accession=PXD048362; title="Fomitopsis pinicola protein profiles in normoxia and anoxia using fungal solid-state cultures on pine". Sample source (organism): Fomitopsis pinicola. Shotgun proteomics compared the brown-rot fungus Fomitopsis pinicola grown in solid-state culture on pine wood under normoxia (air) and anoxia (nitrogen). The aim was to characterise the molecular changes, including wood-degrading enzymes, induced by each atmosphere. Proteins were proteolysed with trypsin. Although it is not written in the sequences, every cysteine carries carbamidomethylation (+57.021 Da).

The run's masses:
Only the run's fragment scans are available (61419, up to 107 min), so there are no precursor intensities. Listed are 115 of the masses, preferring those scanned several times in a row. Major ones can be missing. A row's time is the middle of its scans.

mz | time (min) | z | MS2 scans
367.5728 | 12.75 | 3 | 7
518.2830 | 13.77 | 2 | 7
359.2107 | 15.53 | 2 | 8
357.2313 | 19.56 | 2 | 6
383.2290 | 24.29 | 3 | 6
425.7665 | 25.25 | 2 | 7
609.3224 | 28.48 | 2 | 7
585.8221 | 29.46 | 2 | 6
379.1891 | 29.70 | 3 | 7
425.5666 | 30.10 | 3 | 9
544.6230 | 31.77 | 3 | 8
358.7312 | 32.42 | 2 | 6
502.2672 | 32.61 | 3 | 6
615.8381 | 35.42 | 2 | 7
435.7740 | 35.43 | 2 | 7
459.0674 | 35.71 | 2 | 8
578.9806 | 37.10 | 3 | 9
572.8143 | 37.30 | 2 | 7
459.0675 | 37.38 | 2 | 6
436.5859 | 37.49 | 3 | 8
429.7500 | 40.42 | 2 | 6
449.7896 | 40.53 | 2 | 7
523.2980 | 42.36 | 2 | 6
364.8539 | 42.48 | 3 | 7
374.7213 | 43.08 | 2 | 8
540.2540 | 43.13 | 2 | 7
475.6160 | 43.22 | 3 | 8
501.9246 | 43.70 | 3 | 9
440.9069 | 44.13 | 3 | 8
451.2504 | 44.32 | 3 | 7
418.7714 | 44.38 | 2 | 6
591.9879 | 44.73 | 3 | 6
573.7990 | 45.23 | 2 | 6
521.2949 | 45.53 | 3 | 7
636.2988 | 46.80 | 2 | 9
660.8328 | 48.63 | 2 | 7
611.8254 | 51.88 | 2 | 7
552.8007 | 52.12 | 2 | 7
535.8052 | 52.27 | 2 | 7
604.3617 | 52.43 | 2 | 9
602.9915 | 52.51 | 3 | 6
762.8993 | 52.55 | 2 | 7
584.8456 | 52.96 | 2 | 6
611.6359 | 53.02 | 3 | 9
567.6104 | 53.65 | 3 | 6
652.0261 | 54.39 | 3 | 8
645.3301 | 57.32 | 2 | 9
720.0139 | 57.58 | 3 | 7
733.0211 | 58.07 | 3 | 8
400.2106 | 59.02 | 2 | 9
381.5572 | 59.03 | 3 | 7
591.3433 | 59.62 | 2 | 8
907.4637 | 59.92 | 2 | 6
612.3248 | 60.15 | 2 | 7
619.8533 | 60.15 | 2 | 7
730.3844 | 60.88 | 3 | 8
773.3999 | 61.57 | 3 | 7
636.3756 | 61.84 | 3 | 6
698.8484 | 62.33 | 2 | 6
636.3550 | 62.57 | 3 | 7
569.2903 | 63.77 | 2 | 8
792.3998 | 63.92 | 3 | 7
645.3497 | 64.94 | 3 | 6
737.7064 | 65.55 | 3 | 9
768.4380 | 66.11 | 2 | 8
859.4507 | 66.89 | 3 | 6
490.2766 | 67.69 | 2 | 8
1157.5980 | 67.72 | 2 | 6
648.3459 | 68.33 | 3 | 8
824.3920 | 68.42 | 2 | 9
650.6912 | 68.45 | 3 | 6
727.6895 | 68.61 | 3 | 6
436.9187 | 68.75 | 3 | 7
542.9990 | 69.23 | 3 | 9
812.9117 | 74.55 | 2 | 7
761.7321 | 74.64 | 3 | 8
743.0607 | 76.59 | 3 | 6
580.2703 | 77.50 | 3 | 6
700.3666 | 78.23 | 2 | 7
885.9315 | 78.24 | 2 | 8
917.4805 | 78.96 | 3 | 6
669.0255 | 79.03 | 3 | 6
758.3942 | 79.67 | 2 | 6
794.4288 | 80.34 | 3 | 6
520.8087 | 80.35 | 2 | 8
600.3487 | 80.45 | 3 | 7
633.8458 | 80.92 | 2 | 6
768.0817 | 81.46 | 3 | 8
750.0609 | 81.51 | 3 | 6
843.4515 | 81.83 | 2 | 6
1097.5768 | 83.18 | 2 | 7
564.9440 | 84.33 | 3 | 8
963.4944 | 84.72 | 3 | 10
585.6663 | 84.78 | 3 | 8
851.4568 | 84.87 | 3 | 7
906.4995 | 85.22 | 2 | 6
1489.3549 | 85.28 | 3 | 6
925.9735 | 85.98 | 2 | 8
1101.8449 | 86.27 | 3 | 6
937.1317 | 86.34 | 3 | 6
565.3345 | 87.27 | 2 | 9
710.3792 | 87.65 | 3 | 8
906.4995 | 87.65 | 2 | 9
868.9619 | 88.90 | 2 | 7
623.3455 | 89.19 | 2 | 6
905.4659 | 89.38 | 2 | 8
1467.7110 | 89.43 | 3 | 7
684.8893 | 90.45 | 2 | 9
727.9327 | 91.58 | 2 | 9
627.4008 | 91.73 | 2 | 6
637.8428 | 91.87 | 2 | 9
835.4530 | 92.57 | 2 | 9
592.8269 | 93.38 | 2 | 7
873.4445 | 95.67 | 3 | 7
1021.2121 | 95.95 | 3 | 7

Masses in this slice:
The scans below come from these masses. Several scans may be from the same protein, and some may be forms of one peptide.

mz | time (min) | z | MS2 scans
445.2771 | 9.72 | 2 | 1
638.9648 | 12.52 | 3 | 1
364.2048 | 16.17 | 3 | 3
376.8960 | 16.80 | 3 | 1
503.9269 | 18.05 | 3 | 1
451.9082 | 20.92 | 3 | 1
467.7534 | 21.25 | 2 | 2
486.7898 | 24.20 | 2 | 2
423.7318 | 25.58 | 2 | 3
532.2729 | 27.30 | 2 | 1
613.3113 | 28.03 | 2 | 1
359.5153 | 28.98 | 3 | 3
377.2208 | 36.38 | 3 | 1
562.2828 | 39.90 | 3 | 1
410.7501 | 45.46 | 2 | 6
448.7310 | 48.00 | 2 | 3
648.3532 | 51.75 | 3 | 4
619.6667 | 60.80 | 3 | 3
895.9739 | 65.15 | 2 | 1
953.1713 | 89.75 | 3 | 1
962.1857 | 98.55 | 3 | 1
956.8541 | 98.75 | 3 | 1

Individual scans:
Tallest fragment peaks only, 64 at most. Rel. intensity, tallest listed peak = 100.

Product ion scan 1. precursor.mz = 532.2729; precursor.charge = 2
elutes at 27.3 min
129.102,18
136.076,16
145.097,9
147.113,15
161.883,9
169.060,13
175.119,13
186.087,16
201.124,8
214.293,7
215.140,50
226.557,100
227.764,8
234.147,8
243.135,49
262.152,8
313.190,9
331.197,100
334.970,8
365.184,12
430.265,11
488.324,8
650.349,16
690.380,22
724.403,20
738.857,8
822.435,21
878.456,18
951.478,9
Proposed peptide: ANSTSDLLSR
Probability: 99%
Source protein: RNA helicase (FOMPIDRAFT_1026813, S8EP86, Fomitopsis schrenkii)
Ion assignments: 169.060 -> b2-NH3, 175.119 -> y1, 186.087 -> b2, 262.152 -> y2, 488.324 -> y4, 690.380 -> y6, 878.456 -> y8

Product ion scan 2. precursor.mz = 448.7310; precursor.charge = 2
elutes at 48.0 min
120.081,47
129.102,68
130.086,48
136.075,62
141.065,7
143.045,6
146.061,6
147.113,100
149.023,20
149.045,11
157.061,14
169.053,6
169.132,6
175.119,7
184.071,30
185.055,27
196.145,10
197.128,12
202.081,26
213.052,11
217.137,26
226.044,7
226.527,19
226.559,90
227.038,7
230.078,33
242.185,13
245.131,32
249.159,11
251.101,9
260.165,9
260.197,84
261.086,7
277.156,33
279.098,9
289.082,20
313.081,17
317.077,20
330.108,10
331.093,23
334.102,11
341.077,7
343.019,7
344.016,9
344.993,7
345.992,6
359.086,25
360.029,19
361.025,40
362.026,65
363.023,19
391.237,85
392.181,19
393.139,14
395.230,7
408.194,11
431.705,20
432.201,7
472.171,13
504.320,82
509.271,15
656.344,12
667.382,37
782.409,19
Proposed peptide: NDYLMLK
Probability: 99%
Source protein: 60S ribosomal protein L3 (FOMPIDRAFT_1022664, S8FN91, Fomitopsis schrenkii)
Ion assignments: 129.102 -> y1-H2O, 130.086 -> y1-NH3, 136.075 -> imm. Y, 147.113 -> y1, 202.081 -> a2, 213.052 -> b2-NH3, 230.078 -> b2, 242.185 -> y2-H2O, 260.197 -> y2, 391.237 -> y3, 392.181 -> internal DYL, 393.139 -> b3, 408.194 -> internal YLM, 504.320 -> y4, 667.382 -> y5, 782.409 -> y6

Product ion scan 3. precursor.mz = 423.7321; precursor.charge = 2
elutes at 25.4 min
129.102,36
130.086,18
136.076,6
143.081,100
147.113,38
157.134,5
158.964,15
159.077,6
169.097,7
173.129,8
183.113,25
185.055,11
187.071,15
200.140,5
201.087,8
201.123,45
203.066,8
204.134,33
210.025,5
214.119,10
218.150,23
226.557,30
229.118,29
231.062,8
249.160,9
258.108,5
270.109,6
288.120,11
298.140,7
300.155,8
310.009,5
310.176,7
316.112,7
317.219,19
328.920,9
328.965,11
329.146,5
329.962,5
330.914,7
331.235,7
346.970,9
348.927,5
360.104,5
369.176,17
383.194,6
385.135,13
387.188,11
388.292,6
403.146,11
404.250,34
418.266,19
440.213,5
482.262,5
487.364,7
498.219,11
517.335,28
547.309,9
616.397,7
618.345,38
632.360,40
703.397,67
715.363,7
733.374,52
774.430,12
Proposed peptide: LDAESIAK
Probability: 99%
Source protein: Short-chain dehydrogenase/reductase SDR (DAEQUDRAFT_730177, A0A165N3U2, Daedalea quercina)
Ion assignments: 129.102 -> y1-H2O, 130.086 -> y1-NH3, 147.113 -> y1, 200.140 -> y2-H2O, 201.123 -> a2, 218.150 -> y2, 229.118 -> b2, 270.109 -> internal AES-H2O, 288.120 -> internal AES, 300.155 -> b3, 316.112 -> internal DAE, 331.235 -> y3, 403.146 -> internal DAES, 418.266 -> y4, 498.219 -> b5-H2O, 547.309 -> y5, 618.345 -> y6, 715.363 -> y7-H2O, 733.374 -> y7
Likely co-fragmented peptide: AAADISLGK (2+, m/z 423.24): 143.081 -> b2, 204.134 -> y2, 214.119 -> b3, 317.219 -> y3, 329.146 -> b4, 404.250 -> y4, 517.335 -> y5, 632.360 -> y6, 703.397 -> y7, 774.430 -> y8

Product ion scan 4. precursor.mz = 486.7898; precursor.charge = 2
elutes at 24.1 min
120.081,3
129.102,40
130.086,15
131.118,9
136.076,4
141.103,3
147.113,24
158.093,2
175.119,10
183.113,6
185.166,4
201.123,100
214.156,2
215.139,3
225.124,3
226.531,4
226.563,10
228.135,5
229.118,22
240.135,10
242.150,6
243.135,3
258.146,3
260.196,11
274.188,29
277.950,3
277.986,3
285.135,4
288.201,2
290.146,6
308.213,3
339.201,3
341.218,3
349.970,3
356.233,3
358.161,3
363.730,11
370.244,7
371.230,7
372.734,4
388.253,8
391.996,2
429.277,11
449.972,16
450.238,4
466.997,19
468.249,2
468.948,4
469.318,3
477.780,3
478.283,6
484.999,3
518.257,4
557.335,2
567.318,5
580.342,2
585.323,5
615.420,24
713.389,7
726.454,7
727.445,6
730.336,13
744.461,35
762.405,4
Proposed peptide: DLEKVQLK
Probability: 99%
Source protein: 60S ribosomal protein L3 (FOMPIDRAFT_1022664, S8FN91, Fomitopsis schrenkii)
Ion assignments: 129.102 -> y1-H2O, 130.086 -> y1-NH3, 147.113 -> y1, 201.123 -> a2, 214.156 -> internal QL-CO, 215.139 -> internal LE-CO, 225.124 -> internal LE-H2O, 228.135 -> internal VQ, 229.118 -> b2, 240.135 -> internal EK-H2O, 242.150 -> internal QL, 243.135 -> internal LE, 258.146 -> internal EK, 260.196 -> y2, 308.213 -> y5^2, 341.218 -> internal VQL, 358.161 -> b3, 363.730 -> y6-H2O^2, 370.244 -> y3-H2O, 371.230 -> y3-NH3, 372.734 -> y6^2, 388.253 -> y3, 429.277 -> y7^2, 468.249 -> b4-H2O, 477.780 -> parent-H2O^2, 478.283 -> parent-NH3^2, 567.318 -> b5-H2O, 585.323 -> b5, 615.420 -> y5, 713.389 -> b6, 726.454 -> y6-H2O, 744.461 -> y6

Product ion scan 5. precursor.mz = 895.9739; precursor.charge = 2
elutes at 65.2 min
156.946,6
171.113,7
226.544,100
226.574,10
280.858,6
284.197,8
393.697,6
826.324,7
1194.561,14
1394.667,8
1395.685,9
Proposed peptide: VAILTVSDTAAADTSLDK
Probability: 60%
Source protein: MoaB/Mog domain-containing protein (FOMPIDRAFT_1037312, S8E1X7, Fomitopsis schrenkii), if the peptide is right
Ion assignments: 171.113 -> b2, 284.197 -> b3, 1194.561 -> y12, 1394.667 -> y14

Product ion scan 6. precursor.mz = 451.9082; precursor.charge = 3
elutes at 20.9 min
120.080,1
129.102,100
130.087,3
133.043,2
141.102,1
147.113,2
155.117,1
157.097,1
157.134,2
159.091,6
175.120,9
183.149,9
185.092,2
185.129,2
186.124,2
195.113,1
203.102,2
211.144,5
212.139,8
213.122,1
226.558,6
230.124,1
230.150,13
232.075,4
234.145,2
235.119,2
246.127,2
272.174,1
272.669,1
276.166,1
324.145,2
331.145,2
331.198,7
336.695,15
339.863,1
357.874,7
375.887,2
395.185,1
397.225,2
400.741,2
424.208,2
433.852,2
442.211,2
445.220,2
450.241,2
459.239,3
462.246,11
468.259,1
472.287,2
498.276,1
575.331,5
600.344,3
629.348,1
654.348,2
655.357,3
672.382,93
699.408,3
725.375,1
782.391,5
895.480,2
Proposed peptide: KVACIGAWHPSK
Probability: 90%
Source protein: 60S ribosomal protein L3 (FOMPIDRAFT_1022664, S8FN91, Fomitopsis schrenkii)
Ion assignments: 129.102 -> y1-H2O, 130.087 -> y1-NH3, 133.043 -> imm. C(cam), 141.102 -> b3-H2O^2, 147.113 -> y1, 157.097 -> y3-H2O^2, 159.091 -> imm. W, 211.144 -> b2-NH3, 230.124 -> b4^2, 234.145 -> y2, 331.198 -> y3, 442.211 -> b4-NH3, 450.241 -> y4-H2O, 459.239 -> b4, 468.259 -> y4, 629.348 -> b6, 725.375 -> y6, 782.391 -> y7, 895.480 -> y8

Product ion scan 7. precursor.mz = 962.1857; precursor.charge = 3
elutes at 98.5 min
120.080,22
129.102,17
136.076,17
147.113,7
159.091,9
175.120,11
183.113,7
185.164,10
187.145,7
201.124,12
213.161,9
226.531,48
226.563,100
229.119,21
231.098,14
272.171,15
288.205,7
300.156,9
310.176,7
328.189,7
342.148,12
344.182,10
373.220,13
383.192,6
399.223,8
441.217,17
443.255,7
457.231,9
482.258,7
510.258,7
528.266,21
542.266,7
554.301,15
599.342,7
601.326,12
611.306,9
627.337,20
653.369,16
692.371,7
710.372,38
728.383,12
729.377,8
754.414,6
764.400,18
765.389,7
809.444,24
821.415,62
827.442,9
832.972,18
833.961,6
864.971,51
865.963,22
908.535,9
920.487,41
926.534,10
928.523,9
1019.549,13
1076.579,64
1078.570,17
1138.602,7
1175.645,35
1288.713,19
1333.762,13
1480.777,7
Proposed peptide: EVVEAVTVVETPPM[Oxidation]VIVGVVGYVETPR
Probability: 99%
Source protein: 60S ribosomal protein L3 (FOMPIDRAFT_1022664, S8FN91, Fomitopsis schrenkii)
Ion assignments: 136.076 -> imm. Y, 175.120 -> y1, 185.164 -> internal VI-CO, 201.124 -> a2, 213.161 -> internal VI, 229.119 -> b2, 231.098 -> internal ET, 272.171 -> y2, 300.156 -> internal VEA, 310.176 -> b3-H2O, 328.189 -> b3, 342.148 -> internal PPM[Oxidation], 373.220 -> y3, 399.223 -> internal VVEA, 441.217 -> internal PPM[Oxidation]V, 457.231 -> b4, 510.258 -> b5-H2O, 528.266 -> b5, 554.301 -> internal PPM[Oxidation]VI, 599.342 -> a6, 601.326 -> y5, 627.337 -> b6, 653.369 -> internal PPM[Oxidation]VIV, 710.372 -> b7-H2O, 728.383 -> b7, 764.400 -> y6, 809.444 -> b8-H2O, 821.415 -> y7, 827.442 -> b8, 832.972 -> y16-CH4SO^2, 864.971 -> y16^2, 920.487 -> y8, 926.534 -> b9, 1019.549 -> y9, 1076.579 -> y10, 1138.602 -> b11-H2O, 1175.645 -> y11, 1288.713 -> y12

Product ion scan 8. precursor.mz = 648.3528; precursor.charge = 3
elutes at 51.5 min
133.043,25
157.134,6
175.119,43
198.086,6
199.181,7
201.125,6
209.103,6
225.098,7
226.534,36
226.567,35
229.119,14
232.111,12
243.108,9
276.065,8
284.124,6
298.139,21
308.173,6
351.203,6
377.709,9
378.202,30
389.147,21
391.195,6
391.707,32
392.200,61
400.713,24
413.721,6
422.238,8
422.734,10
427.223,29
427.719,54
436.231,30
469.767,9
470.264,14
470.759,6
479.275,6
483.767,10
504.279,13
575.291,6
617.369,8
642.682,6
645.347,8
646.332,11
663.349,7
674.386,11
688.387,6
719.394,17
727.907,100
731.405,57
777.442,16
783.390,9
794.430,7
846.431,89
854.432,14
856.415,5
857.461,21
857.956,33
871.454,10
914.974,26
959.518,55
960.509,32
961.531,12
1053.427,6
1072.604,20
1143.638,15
Proposed peptide: QNIHVAHAIIDGGILTDR
Probability: 99%
Source protein: Short-chain dehydrogenase/reductase SDR (DAEQUDRAFT_730177, A0A165N3U2, Daedalea quercina)
Ion assignments: 175.119 -> y1, 201.125 -> internal ID-CO, 209.103 -> internal AH, 225.098 -> b2-H2O, 229.119 -> internal ID, 243.108 -> b2, 308.173 -> internal HVA, 391.195 -> y3, 391.707 -> b7-H2O^2, 392.200 -> b7-NH3^2, 400.713 -> b7^2, 427.223 -> b8-H2O^2, 427.719 -> b8-NH3^2, 436.231 -> b8^2, 483.767 -> b9-H2O^2, 504.279 -> y4, 575.291 -> b5-NH3, 617.369 -> y5, 642.682 -> parent-NH3^3, 645.347 -> b6-H2O, 646.332 -> b6-NH3, 663.349 -> b6, 674.386 -> y6, 731.405 -> y7, 783.390 -> b7-NH3, 794.430 -> y15^2, 846.431 -> y8, 854.432 -> b8-NH3, 871.454 -> b8, 959.518 -> y9, 1072.604 -> y10, 1143.638 -> y11

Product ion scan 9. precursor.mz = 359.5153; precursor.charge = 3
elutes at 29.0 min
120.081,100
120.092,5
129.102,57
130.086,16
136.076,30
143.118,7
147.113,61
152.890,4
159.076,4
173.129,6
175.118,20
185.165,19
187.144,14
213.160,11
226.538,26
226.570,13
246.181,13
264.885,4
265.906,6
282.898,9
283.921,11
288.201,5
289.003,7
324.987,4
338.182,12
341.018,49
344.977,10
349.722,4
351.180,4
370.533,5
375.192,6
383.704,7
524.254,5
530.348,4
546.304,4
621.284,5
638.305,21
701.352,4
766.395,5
Proposed peptide: FYKNWYR
Probability: 98%
Source protein: 60S ribosomal protein L3 (FOMPIDRAFT_1022664, S8FN91, Fomitopsis schrenkii)
Ion assignments: 120.081 -> imm. F, 136.076 -> imm. Y, 175.118 -> y1, 338.182 -> y2, 375.192 -> y5-NH3^2, 383.704 -> y5^2, 524.254 -> y3, 621.284 -> y4-NH3, 638.305 -> y4, 766.395 -> y5

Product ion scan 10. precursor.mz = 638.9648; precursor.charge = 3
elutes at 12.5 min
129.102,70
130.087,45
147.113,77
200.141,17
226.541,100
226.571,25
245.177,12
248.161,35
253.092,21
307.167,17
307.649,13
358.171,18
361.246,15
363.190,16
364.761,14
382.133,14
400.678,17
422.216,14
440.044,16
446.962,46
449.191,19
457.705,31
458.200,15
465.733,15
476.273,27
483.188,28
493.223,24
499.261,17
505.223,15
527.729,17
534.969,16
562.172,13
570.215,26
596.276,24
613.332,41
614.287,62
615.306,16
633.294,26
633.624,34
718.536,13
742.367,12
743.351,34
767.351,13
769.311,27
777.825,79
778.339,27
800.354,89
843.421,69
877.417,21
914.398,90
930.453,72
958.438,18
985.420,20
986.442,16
Proposed peptide: IGRGDDEGNASTEHDITK
Probability: 99%
Source protein: 60S ribosomal protein L3 (FOMPIDRAFT_1022664, S8FN91, Fomitopsis schrenkii)
Ion assignments: 129.102 -> y1-H2O, 130.087 -> y1-NH3, 147.113 -> y1, 248.161 -> y2, 253.092 -> internal HD, 307.167 -> y5^2, 307.649 -> b6^2, 361.246 -> y3, 382.133 -> internal EHD, 400.678 -> b8^2, 422.216 -> y7^2, 449.191 -> b9-NH3^2, 457.705 -> b9^2, 465.733 -> y8^2, 476.273 -> y4, 483.188 -> internal TEHD, 493.223 -> b10^2, 499.261 -> b5, 527.729 -> b11-H2O^2, 596.276 -> b6-H2O, 613.332 -> y5, 614.287 -> b6, 633.294 -> parent-NH3^3, 633.624 -> parent-NH3^3 13C, 742.367 -> y6, 769.311 -> b15-NH3^2, 777.825 -> b15^2, 800.354 -> b8, 843.421 -> y7, 914.398 -> b9, 930.453 -> y8

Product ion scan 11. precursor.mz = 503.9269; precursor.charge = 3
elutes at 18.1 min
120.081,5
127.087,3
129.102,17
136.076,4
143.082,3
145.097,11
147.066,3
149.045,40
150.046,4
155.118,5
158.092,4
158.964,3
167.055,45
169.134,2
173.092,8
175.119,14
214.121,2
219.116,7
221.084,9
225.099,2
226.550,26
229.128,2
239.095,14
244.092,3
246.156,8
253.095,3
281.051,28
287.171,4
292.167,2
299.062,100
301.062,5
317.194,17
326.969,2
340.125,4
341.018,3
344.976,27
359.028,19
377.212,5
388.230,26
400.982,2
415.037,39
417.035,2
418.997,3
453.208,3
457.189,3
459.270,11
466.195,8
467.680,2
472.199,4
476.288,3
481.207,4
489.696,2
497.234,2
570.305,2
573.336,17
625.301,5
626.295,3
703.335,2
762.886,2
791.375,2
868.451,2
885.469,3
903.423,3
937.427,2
Proposed peptide: TALSHDPSQPVTTR
Probability: 90%
Source protein: MoaB/Mog domain-containing protein (FOMPIDRAFT_1037312, S8E1X7, Fomitopsis schrenkii)
Ion assignments: 145.097 -> a2, 158.092 -> y1-NH3, 173.092 -> b2, 175.119 -> y1, 287.171 -> y5^2, 377.212 -> y3, 476.288 -> y4, 573.336 -> y5, 625.301 -> b6, 791.375 -> b8-H2O, 868.451 -> y8-NH3, 885.469 -> y8, 937.427 -> b9

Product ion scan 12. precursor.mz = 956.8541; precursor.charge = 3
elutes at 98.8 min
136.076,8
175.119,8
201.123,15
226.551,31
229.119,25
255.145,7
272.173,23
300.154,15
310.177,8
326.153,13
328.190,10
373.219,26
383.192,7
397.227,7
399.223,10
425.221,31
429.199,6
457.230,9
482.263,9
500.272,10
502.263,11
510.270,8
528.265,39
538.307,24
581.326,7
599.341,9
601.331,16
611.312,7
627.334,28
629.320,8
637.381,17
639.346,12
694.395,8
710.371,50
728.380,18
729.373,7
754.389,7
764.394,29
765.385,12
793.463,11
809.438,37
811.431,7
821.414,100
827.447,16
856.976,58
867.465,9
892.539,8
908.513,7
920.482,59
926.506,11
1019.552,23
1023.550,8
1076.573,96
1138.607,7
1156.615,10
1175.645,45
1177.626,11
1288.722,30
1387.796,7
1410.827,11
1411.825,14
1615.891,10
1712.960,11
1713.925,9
Against scan 7, the neutral mass is about 15.99 Da lighter. Shared peaks include scan 7's y5, y6, y7, y8, y9, y10, y11 and y12. Shifted by that mass, divided by the ion's charge: scan 7's y16^2 to 856.976.
Proposed peptide: EVVEAVTVVETPPMVIVGVVGYVETPR
Probability: 99%
Source protein: 60S ribosomal protein L3 (FOMPIDRAFT_1022664, S8FN91, Fomitopsis schrenkii)
Ion assignments: 136.076 -> imm. Y, 175.119 -> y1, 201.123 -> a2, 229.119 -> b2, 255.145 -> y2-NH3, 272.173 -> y2, 300.154 -> internal VEA, 310.177 -> b3-H2O, 326.153 -> internal PPM, 328.190 -> b3, 373.219 -> y3, 399.223 -> internal VVEA, 425.221 -> internal PPMV, 457.230 -> b4, 500.272 -> a5, 502.263 -> y4, 528.265 -> b5, 538.307 -> internal PPMVI, 599.341 -> a6, 601.331 -> y5, 627.334 -> b6, 694.395 -> y13^2, 710.371 -> b7-H2O, 728.380 -> b7, 764.394 -> y6, 809.438 -> b8-H2O, 821.414 -> y7, 827.447 -> b8, 856.976 -> y16^2, 908.513 -> b9-H2O, 920.482 -> y8, 1019.552 -> y9, 1076.573 -> y10, 1138.607 -> b11-H2O, 1156.615 -> b11, 1175.645 -> y11, 1288.722 -> y12, 1387.796 -> y13, 1615.891 -> y15, 1712.960 -> y16

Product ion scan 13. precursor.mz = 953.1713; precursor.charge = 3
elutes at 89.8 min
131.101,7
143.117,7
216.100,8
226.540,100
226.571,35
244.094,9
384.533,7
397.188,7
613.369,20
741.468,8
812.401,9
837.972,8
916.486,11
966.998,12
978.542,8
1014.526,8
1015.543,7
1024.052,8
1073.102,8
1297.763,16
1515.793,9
Proposed peptide: GLDQADLVLTTGGTSMGASDLLKPVIER
Probability: 90%
Source protein: MoaB/Mog domain-containing protein (FOMPIDRAFT_1037312, S8E1X7, Fomitopsis schrenkii)
Ion assignments: 143.117 -> a2, 216.100 -> internal TGG, 613.369 -> y5, 741.468 -> y6, 812.401 -> b8, 916.486 -> y18^2, 966.998 -> y19^2, 1014.526 -> y20-H2O^2, 1073.102 -> y21^2, 1297.763 -> y12, 1515.793 -> y14

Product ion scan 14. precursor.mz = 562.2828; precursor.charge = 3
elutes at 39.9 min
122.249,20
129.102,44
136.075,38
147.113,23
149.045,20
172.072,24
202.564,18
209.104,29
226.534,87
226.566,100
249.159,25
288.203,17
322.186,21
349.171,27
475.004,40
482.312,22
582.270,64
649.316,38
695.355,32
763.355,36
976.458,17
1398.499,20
Proposed peptide: AHLMEIQVNGGSVSDK
Probability: 99%
Source protein: 60S ribosomal protein L3 (FOMPIDRAFT_1022664, S8FN91, Fomitopsis schrenkii)
Ion assignments: 129.102 -> y1-H2O, 147.113 -> y1, 209.104 -> b2, 322.186 -> b3, 349.171 -> y3, 582.270 -> b5, 649.316 -> y7, 695.355 -> b6, 763.355 -> y8

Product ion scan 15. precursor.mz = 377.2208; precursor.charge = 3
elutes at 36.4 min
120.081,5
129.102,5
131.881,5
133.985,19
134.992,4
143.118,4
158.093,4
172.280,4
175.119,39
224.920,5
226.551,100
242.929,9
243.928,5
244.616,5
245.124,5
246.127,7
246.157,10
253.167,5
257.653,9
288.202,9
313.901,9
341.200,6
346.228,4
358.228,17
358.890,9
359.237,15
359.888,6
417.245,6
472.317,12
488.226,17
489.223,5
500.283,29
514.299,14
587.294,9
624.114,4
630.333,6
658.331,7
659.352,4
Proposed peptide: [Gln->pyro-Glu]-QGYRVALIAR
Probability: 99%
Source protein: Short-chain dehydrogenase/reductase SDR (DAEQUDRAFT_730177, A0A165N3U2, Daedalea quercina)
Ion assignments: 158.093 -> y1-NH3, 175.119 -> y1, 244.616 -> b4^2, 246.157 -> y2, 359.237 -> y3, 488.226 -> b4, 587.294 -> b5, 630.333 -> a6, 658.331 -> b6

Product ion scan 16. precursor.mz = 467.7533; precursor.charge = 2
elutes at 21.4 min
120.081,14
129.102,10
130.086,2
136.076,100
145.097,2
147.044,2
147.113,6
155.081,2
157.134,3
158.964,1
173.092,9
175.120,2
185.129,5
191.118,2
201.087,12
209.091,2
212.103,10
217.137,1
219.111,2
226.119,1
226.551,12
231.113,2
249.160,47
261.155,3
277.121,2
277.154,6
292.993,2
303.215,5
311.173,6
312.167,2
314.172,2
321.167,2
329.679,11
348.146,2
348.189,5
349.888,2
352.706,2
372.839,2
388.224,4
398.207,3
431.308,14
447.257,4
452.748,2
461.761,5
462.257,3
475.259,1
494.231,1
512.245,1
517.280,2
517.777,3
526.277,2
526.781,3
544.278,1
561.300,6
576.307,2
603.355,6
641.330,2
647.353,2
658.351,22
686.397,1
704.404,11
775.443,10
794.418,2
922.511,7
Proposed peptide: LYPNVSNK
Probability: 99%
Source protein: Aldo/keto reductase (DAEQUDRAFT_559443, A0A165M075, Daedalea quercina)
Ion assignments: 129.102 -> y1-H2O, 130.086 -> y1-NH3, 136.076 -> imm. Y, 147.113 -> y1, 212.103 -> internal PN, 249.160 -> a2, 261.155 -> y2, 277.154 -> b2, 311.173 -> internal PNV, 321.167 -> y6-NH3^2, 329.679 -> y6^2, 348.189 -> y3, 447.257 -> y4, 512.245 -> internal PNVSN, 544.278 -> y5-NH3, 561.300 -> y5, 641.330 -> y6-NH3, 658.351 -> y6
Likely co-fragmented peptide: YLAEFATGDKRK (3+, m/z 466.92): 303.215 -> y2, 431.308 -> y3, 603.355 -> y5, 704.404 -> y6, 775.443 -> y7, 922.511 -> y8

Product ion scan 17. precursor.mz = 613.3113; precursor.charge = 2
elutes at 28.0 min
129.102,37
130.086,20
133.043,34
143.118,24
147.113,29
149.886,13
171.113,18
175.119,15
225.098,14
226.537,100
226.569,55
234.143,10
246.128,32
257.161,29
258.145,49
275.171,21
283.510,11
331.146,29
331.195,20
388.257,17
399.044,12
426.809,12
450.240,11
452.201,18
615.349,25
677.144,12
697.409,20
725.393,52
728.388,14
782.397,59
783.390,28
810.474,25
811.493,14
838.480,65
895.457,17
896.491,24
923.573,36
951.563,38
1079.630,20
Compared with scan 6, this peptide measures about 128.09 Da lighter. Shared peaks include that scan's y1, y2, y3 and y7. Shifted by that mass: that scan's b4 to 331.146 (b3 here).
Proposed peptide: VACIGAWHPSK
Probability: 99%
Source protein: 60S ribosomal protein L3 (FOMPIDRAFT_1022664, S8FN91, Fomitopsis schrenkii)
Ion assignments: 129.102 -> y1-H2O, 130.086 -> y1-NH3, 133.043 -> imm. C(cam), 143.118 -> a2, 147.113 -> y1, 171.113 -> b2, 234.143 -> y2, 331.146 -> b3, 331.195 -> y3, 450.240 -> y4-H2O, 452.201 -> internal GAWH, 782.397 -> y7

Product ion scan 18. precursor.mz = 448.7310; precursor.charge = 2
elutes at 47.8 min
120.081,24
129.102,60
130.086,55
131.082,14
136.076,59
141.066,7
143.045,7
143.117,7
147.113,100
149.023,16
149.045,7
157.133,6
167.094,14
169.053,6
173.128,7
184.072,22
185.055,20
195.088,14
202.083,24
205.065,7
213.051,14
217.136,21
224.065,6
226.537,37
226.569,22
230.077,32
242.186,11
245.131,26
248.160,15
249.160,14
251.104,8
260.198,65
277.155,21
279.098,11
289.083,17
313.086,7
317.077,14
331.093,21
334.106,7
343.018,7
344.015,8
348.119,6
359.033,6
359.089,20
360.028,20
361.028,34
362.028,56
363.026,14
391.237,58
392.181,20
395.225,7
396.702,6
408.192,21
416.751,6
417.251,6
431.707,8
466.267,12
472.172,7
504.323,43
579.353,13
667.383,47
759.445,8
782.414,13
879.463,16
The same precursor as scan 2 and at about the same time. Shared peaks include scan 2's b2, y1, y2, y3, y4, y5 and y6.
Proposed peptide: NDYLMLK
Probability: 99%
Source protein: 60S ribosomal protein L3 (FOMPIDRAFT_1022664, S8FN91, Fomitopsis schrenkii)
Ion assignments: 129.102 -> y1-H2O, 130.086 -> y1-NH3, 136.076 -> imm. Y, 147.113 -> y1, 202.083 -> a2, 213.051 -> b2-NH3, 230.077 -> b2, 242.186 -> y2-H2O, 260.198 -> y2, 391.237 -> y3, 392.181 -> internal DYL, 408.192 -> internal YLM, 504.323 -> y4, 667.383 -> y5, 782.414 -> y6

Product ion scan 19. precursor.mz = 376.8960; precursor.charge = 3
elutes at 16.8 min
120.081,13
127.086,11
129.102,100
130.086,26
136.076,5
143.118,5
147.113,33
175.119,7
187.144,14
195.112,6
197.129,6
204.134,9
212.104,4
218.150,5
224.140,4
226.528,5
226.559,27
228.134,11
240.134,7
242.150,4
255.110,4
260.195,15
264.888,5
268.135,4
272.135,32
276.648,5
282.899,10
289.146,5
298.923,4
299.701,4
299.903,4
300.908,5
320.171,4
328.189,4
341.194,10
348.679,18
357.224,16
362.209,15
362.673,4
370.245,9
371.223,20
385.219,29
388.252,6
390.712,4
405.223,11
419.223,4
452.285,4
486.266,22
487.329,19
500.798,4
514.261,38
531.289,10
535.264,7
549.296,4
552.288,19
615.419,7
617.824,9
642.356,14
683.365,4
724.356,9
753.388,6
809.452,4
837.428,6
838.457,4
Against scan 4, this peptide measures about 156.10 Da heavier. Recurring here: that scan's y1, y2, y3 and y5. Moved by the same mass: scan 4's b2 to 385.219 (b3 here), b3 to 514.261 (b4 here).
Proposed peptide: RDLEKVQLK
Probability: 99%
Source protein: 60S ribosomal protein L3 (FOMPIDRAFT_1022664, S8FN91, Fomitopsis schrenkii)
Ion assignments: 129.102 -> y1-H2O, 130.086 -> y1-NH3, 147.113 -> y1, 255.110 -> b2-NH3, 260.195 -> y2, 272.135 -> b2, 299.701 -> y5-NH3^2, 357.224 -> a3, 362.209 -> b6-H2O^2, 370.245 -> y3-H2O, 385.219 -> b3, 388.252 -> y3, 486.266 -> a4, 514.261 -> b4, 615.419 -> y5, 642.356 -> b5

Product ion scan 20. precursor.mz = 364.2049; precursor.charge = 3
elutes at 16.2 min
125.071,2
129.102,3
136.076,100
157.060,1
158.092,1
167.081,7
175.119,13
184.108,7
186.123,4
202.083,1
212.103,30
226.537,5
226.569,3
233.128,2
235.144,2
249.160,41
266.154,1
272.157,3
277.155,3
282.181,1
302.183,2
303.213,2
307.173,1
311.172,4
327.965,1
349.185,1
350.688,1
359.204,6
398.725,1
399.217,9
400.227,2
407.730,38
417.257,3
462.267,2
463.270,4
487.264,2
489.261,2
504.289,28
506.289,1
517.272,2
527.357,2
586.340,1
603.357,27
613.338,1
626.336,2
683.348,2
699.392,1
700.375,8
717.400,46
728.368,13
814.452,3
Relative to scan 16, the neutral mass is about 156.10 Da heavier. The peaks in common include scan 16's b2. Shifted by that mass: that scan's y1 to 303.213 (y2 here), y2 to 417.257 (y3 here), y3 to 504.289 (y4 here), y4 to 603.357 (y5 here), y5 to 717.400 (y6 here).
Proposed peptide: LYPNVSNKR
Probability: 99%
Source protein: Aldo/keto reductase (DAEQUDRAFT_559443, A0A165M075, Daedalea quercina)
Ion assignments: 136.076 -> imm. Y, 158.092 -> y1-NH3, 175.119 -> y1, 184.108 -> internal PN-CO, 202.083 -> internal SN, 212.103 -> internal PN, 249.160 -> a2, 272.157 -> y7^3, 277.155 -> b2, 302.183 -> y5^2, 303.213 -> y2, 311.172 -> internal PNV, 350.688 -> y6-NH3^2, 359.204 -> y6^2, 398.725 -> y7-H2O^2, 399.217 -> y7-NH3^2, 400.227 -> y3-NH3, 407.730 -> y7^2, 417.257 -> y3, 487.264 -> y4-NH3, 489.261 -> y8^2, 504.289 -> y4, 603.357 -> y5, 699.392 -> y6-H2O, 700.375 -> y6-NH3, 717.400 -> y6, 814.452 -> y7

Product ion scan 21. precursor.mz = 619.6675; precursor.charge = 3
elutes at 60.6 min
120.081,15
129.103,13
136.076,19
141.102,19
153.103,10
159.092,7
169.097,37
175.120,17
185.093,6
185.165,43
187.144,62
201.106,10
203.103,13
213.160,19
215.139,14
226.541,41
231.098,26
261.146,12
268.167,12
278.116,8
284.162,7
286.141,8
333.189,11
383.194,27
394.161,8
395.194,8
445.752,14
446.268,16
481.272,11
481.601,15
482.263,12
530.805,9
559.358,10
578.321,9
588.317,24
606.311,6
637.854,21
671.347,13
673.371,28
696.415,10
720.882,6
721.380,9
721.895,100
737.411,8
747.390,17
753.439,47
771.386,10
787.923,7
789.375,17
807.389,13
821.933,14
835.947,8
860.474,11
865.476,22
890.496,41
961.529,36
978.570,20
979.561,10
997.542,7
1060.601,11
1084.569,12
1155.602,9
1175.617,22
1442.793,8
Proposed peptide: TLTTVWASHLSDELKR
Probability: 99%
Source protein: 60S ribosomal protein L3 (FOMPIDRAFT_1022664, S8FN91, Fomitopsis schrenkii)
Ion assignments: 159.092 -> imm. W, 175.120 -> y1, 187.144 -> a2, 215.139 -> b2, 671.347 -> y11^2, 720.882 -> y12^2, 721.380 -> y12^2 13C, 747.390 -> y6, 821.933 -> y14^2, 860.474 -> y7, 997.542 -> y8, 1084.569 -> y9, 1155.602 -> y10

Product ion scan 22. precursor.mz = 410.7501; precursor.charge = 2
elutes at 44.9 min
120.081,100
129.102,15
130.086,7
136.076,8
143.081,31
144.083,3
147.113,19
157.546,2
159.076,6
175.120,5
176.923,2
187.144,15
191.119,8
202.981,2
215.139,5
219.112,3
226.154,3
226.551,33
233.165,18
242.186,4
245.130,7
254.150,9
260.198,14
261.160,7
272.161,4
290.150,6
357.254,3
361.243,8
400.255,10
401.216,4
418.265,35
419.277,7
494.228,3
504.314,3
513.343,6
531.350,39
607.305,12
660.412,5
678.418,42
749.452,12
Proposed peptide: AAFLGTLK
Probability: 99%
Source protein: 60S ribosomal protein L3 (FOMPIDRAFT_1022664, S8FN91, Fomitopsis schrenkii)
Ion assignments: 120.081 -> imm. F, 129.102 -> y1-H2O, 130.086 -> y1-NH3, 143.081 -> b2, 144.083 -> b2 13C, 147.113 -> y1, 159.076 -> internal GT, 187.144 -> internal TL-CO, 191.119 -> internal AF-CO, 215.139 -> internal TL, 219.112 -> internal AF, 233.165 -> internal FL-CO, 242.186 -> y2-H2O, 254.150 -> internal LGT-H2O, 260.198 -> y2, 261.160 -> internal FL, 272.161 -> internal LGT, 290.150 -> b3, 361.243 -> y3, 400.255 -> y4-H2O, 418.265 -> y4, 513.343 -> y5-H2O, 531.350 -> y5, 660.412 -> y6-H2O, 678.418 -> y6, 749.452 -> y7

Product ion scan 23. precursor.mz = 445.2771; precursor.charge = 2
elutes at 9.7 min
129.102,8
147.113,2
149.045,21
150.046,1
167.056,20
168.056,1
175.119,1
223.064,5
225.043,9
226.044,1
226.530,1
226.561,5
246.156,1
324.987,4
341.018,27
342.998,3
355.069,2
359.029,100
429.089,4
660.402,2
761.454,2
Proposed peptide: KTGLSQKK
Probability: 90%
Source protein: 60S ribosomal protein L3 (FOMPIDRAFT_1022664, S8FN91, Fomitopsis schrenkii)
Ion assignments: 129.102 -> y1-H2O, 147.113 -> y1, 660.402 -> y6, 761.454 -> y7

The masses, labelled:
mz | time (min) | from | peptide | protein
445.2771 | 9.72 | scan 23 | KTGLSQKK | 60S ribosomal protein L3 (S8FN91)
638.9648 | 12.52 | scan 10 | IGRGDDEGNASTEHDITK | 60S ribosomal protein L3 (S8FN91)
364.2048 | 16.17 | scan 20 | LYPNVSNKR | Aldo/keto reductase (A0A165M075)
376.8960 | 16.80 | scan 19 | RDLEKVQLK | 60S ribosomal protein L3 (S8FN91)
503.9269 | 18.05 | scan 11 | TALSHDPSQPVTTR | MoaB/Mog domain-containing protein (S8E1X7)
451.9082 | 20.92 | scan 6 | KVACIGAWHPSK | 60S ribosomal protein L3 (S8FN91)
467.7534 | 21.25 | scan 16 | LYPNVSNK | Aldo/keto reductase (A0A165M075)
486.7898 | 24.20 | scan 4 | DLEKVQLK | 60S ribosomal protein L3 (S8FN91)
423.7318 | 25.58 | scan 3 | LDAESIAK | Short-chain dehydrogenase/reductase SDR (A0A165N3U2)
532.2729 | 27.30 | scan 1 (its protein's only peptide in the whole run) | ANSTSDLLSR | RNA helicase (S8EP86) (rests on one peptide)
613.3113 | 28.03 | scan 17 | VACIGAWHPSK | 60S ribosomal protein L3 (S8FN91)
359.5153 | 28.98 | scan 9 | FYKNWYR | 60S ribosomal protein L3 (S8FN91)
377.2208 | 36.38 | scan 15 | [Gln->pyro-Glu]-QGYRVALIAR | Short-chain dehydrogenase/reductase SDR (A0A165N3U2)
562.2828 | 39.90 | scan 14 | AHLMEIQVNGGSVSDK | 60S ribosomal protein L3 (S8FN91)
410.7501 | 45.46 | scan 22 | AAFLGTLK | 60S ribosomal protein L3 (S8FN91)
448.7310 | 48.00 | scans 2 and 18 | NDYLMLK | 60S ribosomal protein L3 (S8FN91)
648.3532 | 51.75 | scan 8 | QNIHVAHAIIDGGILTDR | Short-chain dehydrogenase/reductase SDR (A0A165N3U2)
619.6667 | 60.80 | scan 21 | TLTTVWASHLSDELKR | 60S ribosomal protein L3 (S8FN91)
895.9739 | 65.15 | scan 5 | VAILTVSDTAAADTSLDK (uncertain) | MoaB/Mog domain-containing protein (S8E1X7), if the peptide is right
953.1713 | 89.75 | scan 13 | GLDQADLVLTTGGTSMGASDLLKPVIER | MoaB/Mog domain-containing protein (S8E1X7)
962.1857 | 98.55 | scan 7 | EVVEAVTVVETPPM[Oxidation]VIVGVVGYVETPR | 60S ribosomal protein L3 (S8FN91)
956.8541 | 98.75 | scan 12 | EVVEAVTVVETPPMVIVGVVGYVETPR | 60S ribosomal protein L3 (S8FN91)

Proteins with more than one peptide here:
- Scans 2, 4, 6, 7, 9, 10, 12, 14, 17, 18, 19, 21, 22 and 23: 12 peptides of 60S ribosomal protein L3 (FOMPIDRAFT_1022664, S8FN91, Fomitopsis schrenkii). These scans cover residues 71-97, 101-116, 118-124, 169-192, 249-260, 286-303, 320-326, 350-358 and 378-385 of its 388 residues.
- Scans 3, 8 and 15: 3 peptides of Short-chain dehydrogenase/reductase SDR (DAEQUDRAFT_730177, A0A165N3U2, Daedalea quercina). These scans cover residues 29-38, 188-205 and 227-234 of its 260 residues.
- Scans 11 and 13: 2 peptides of MoaB/Mog domain-containing protein (FOMPIDRAFT_1037312, S8E1X7, Fomitopsis schrenkii). These scans cover residues 205-218 and 473-500 of its 652 residues. Scan 5 may belong here too.
- Scans 16 and 20: 2 peptides of Aldo/keto reductase (DAEQUDRAFT_559443, A0A165M075, Daedalea quercina). These scans cover residues 80-88 of its 340 residues.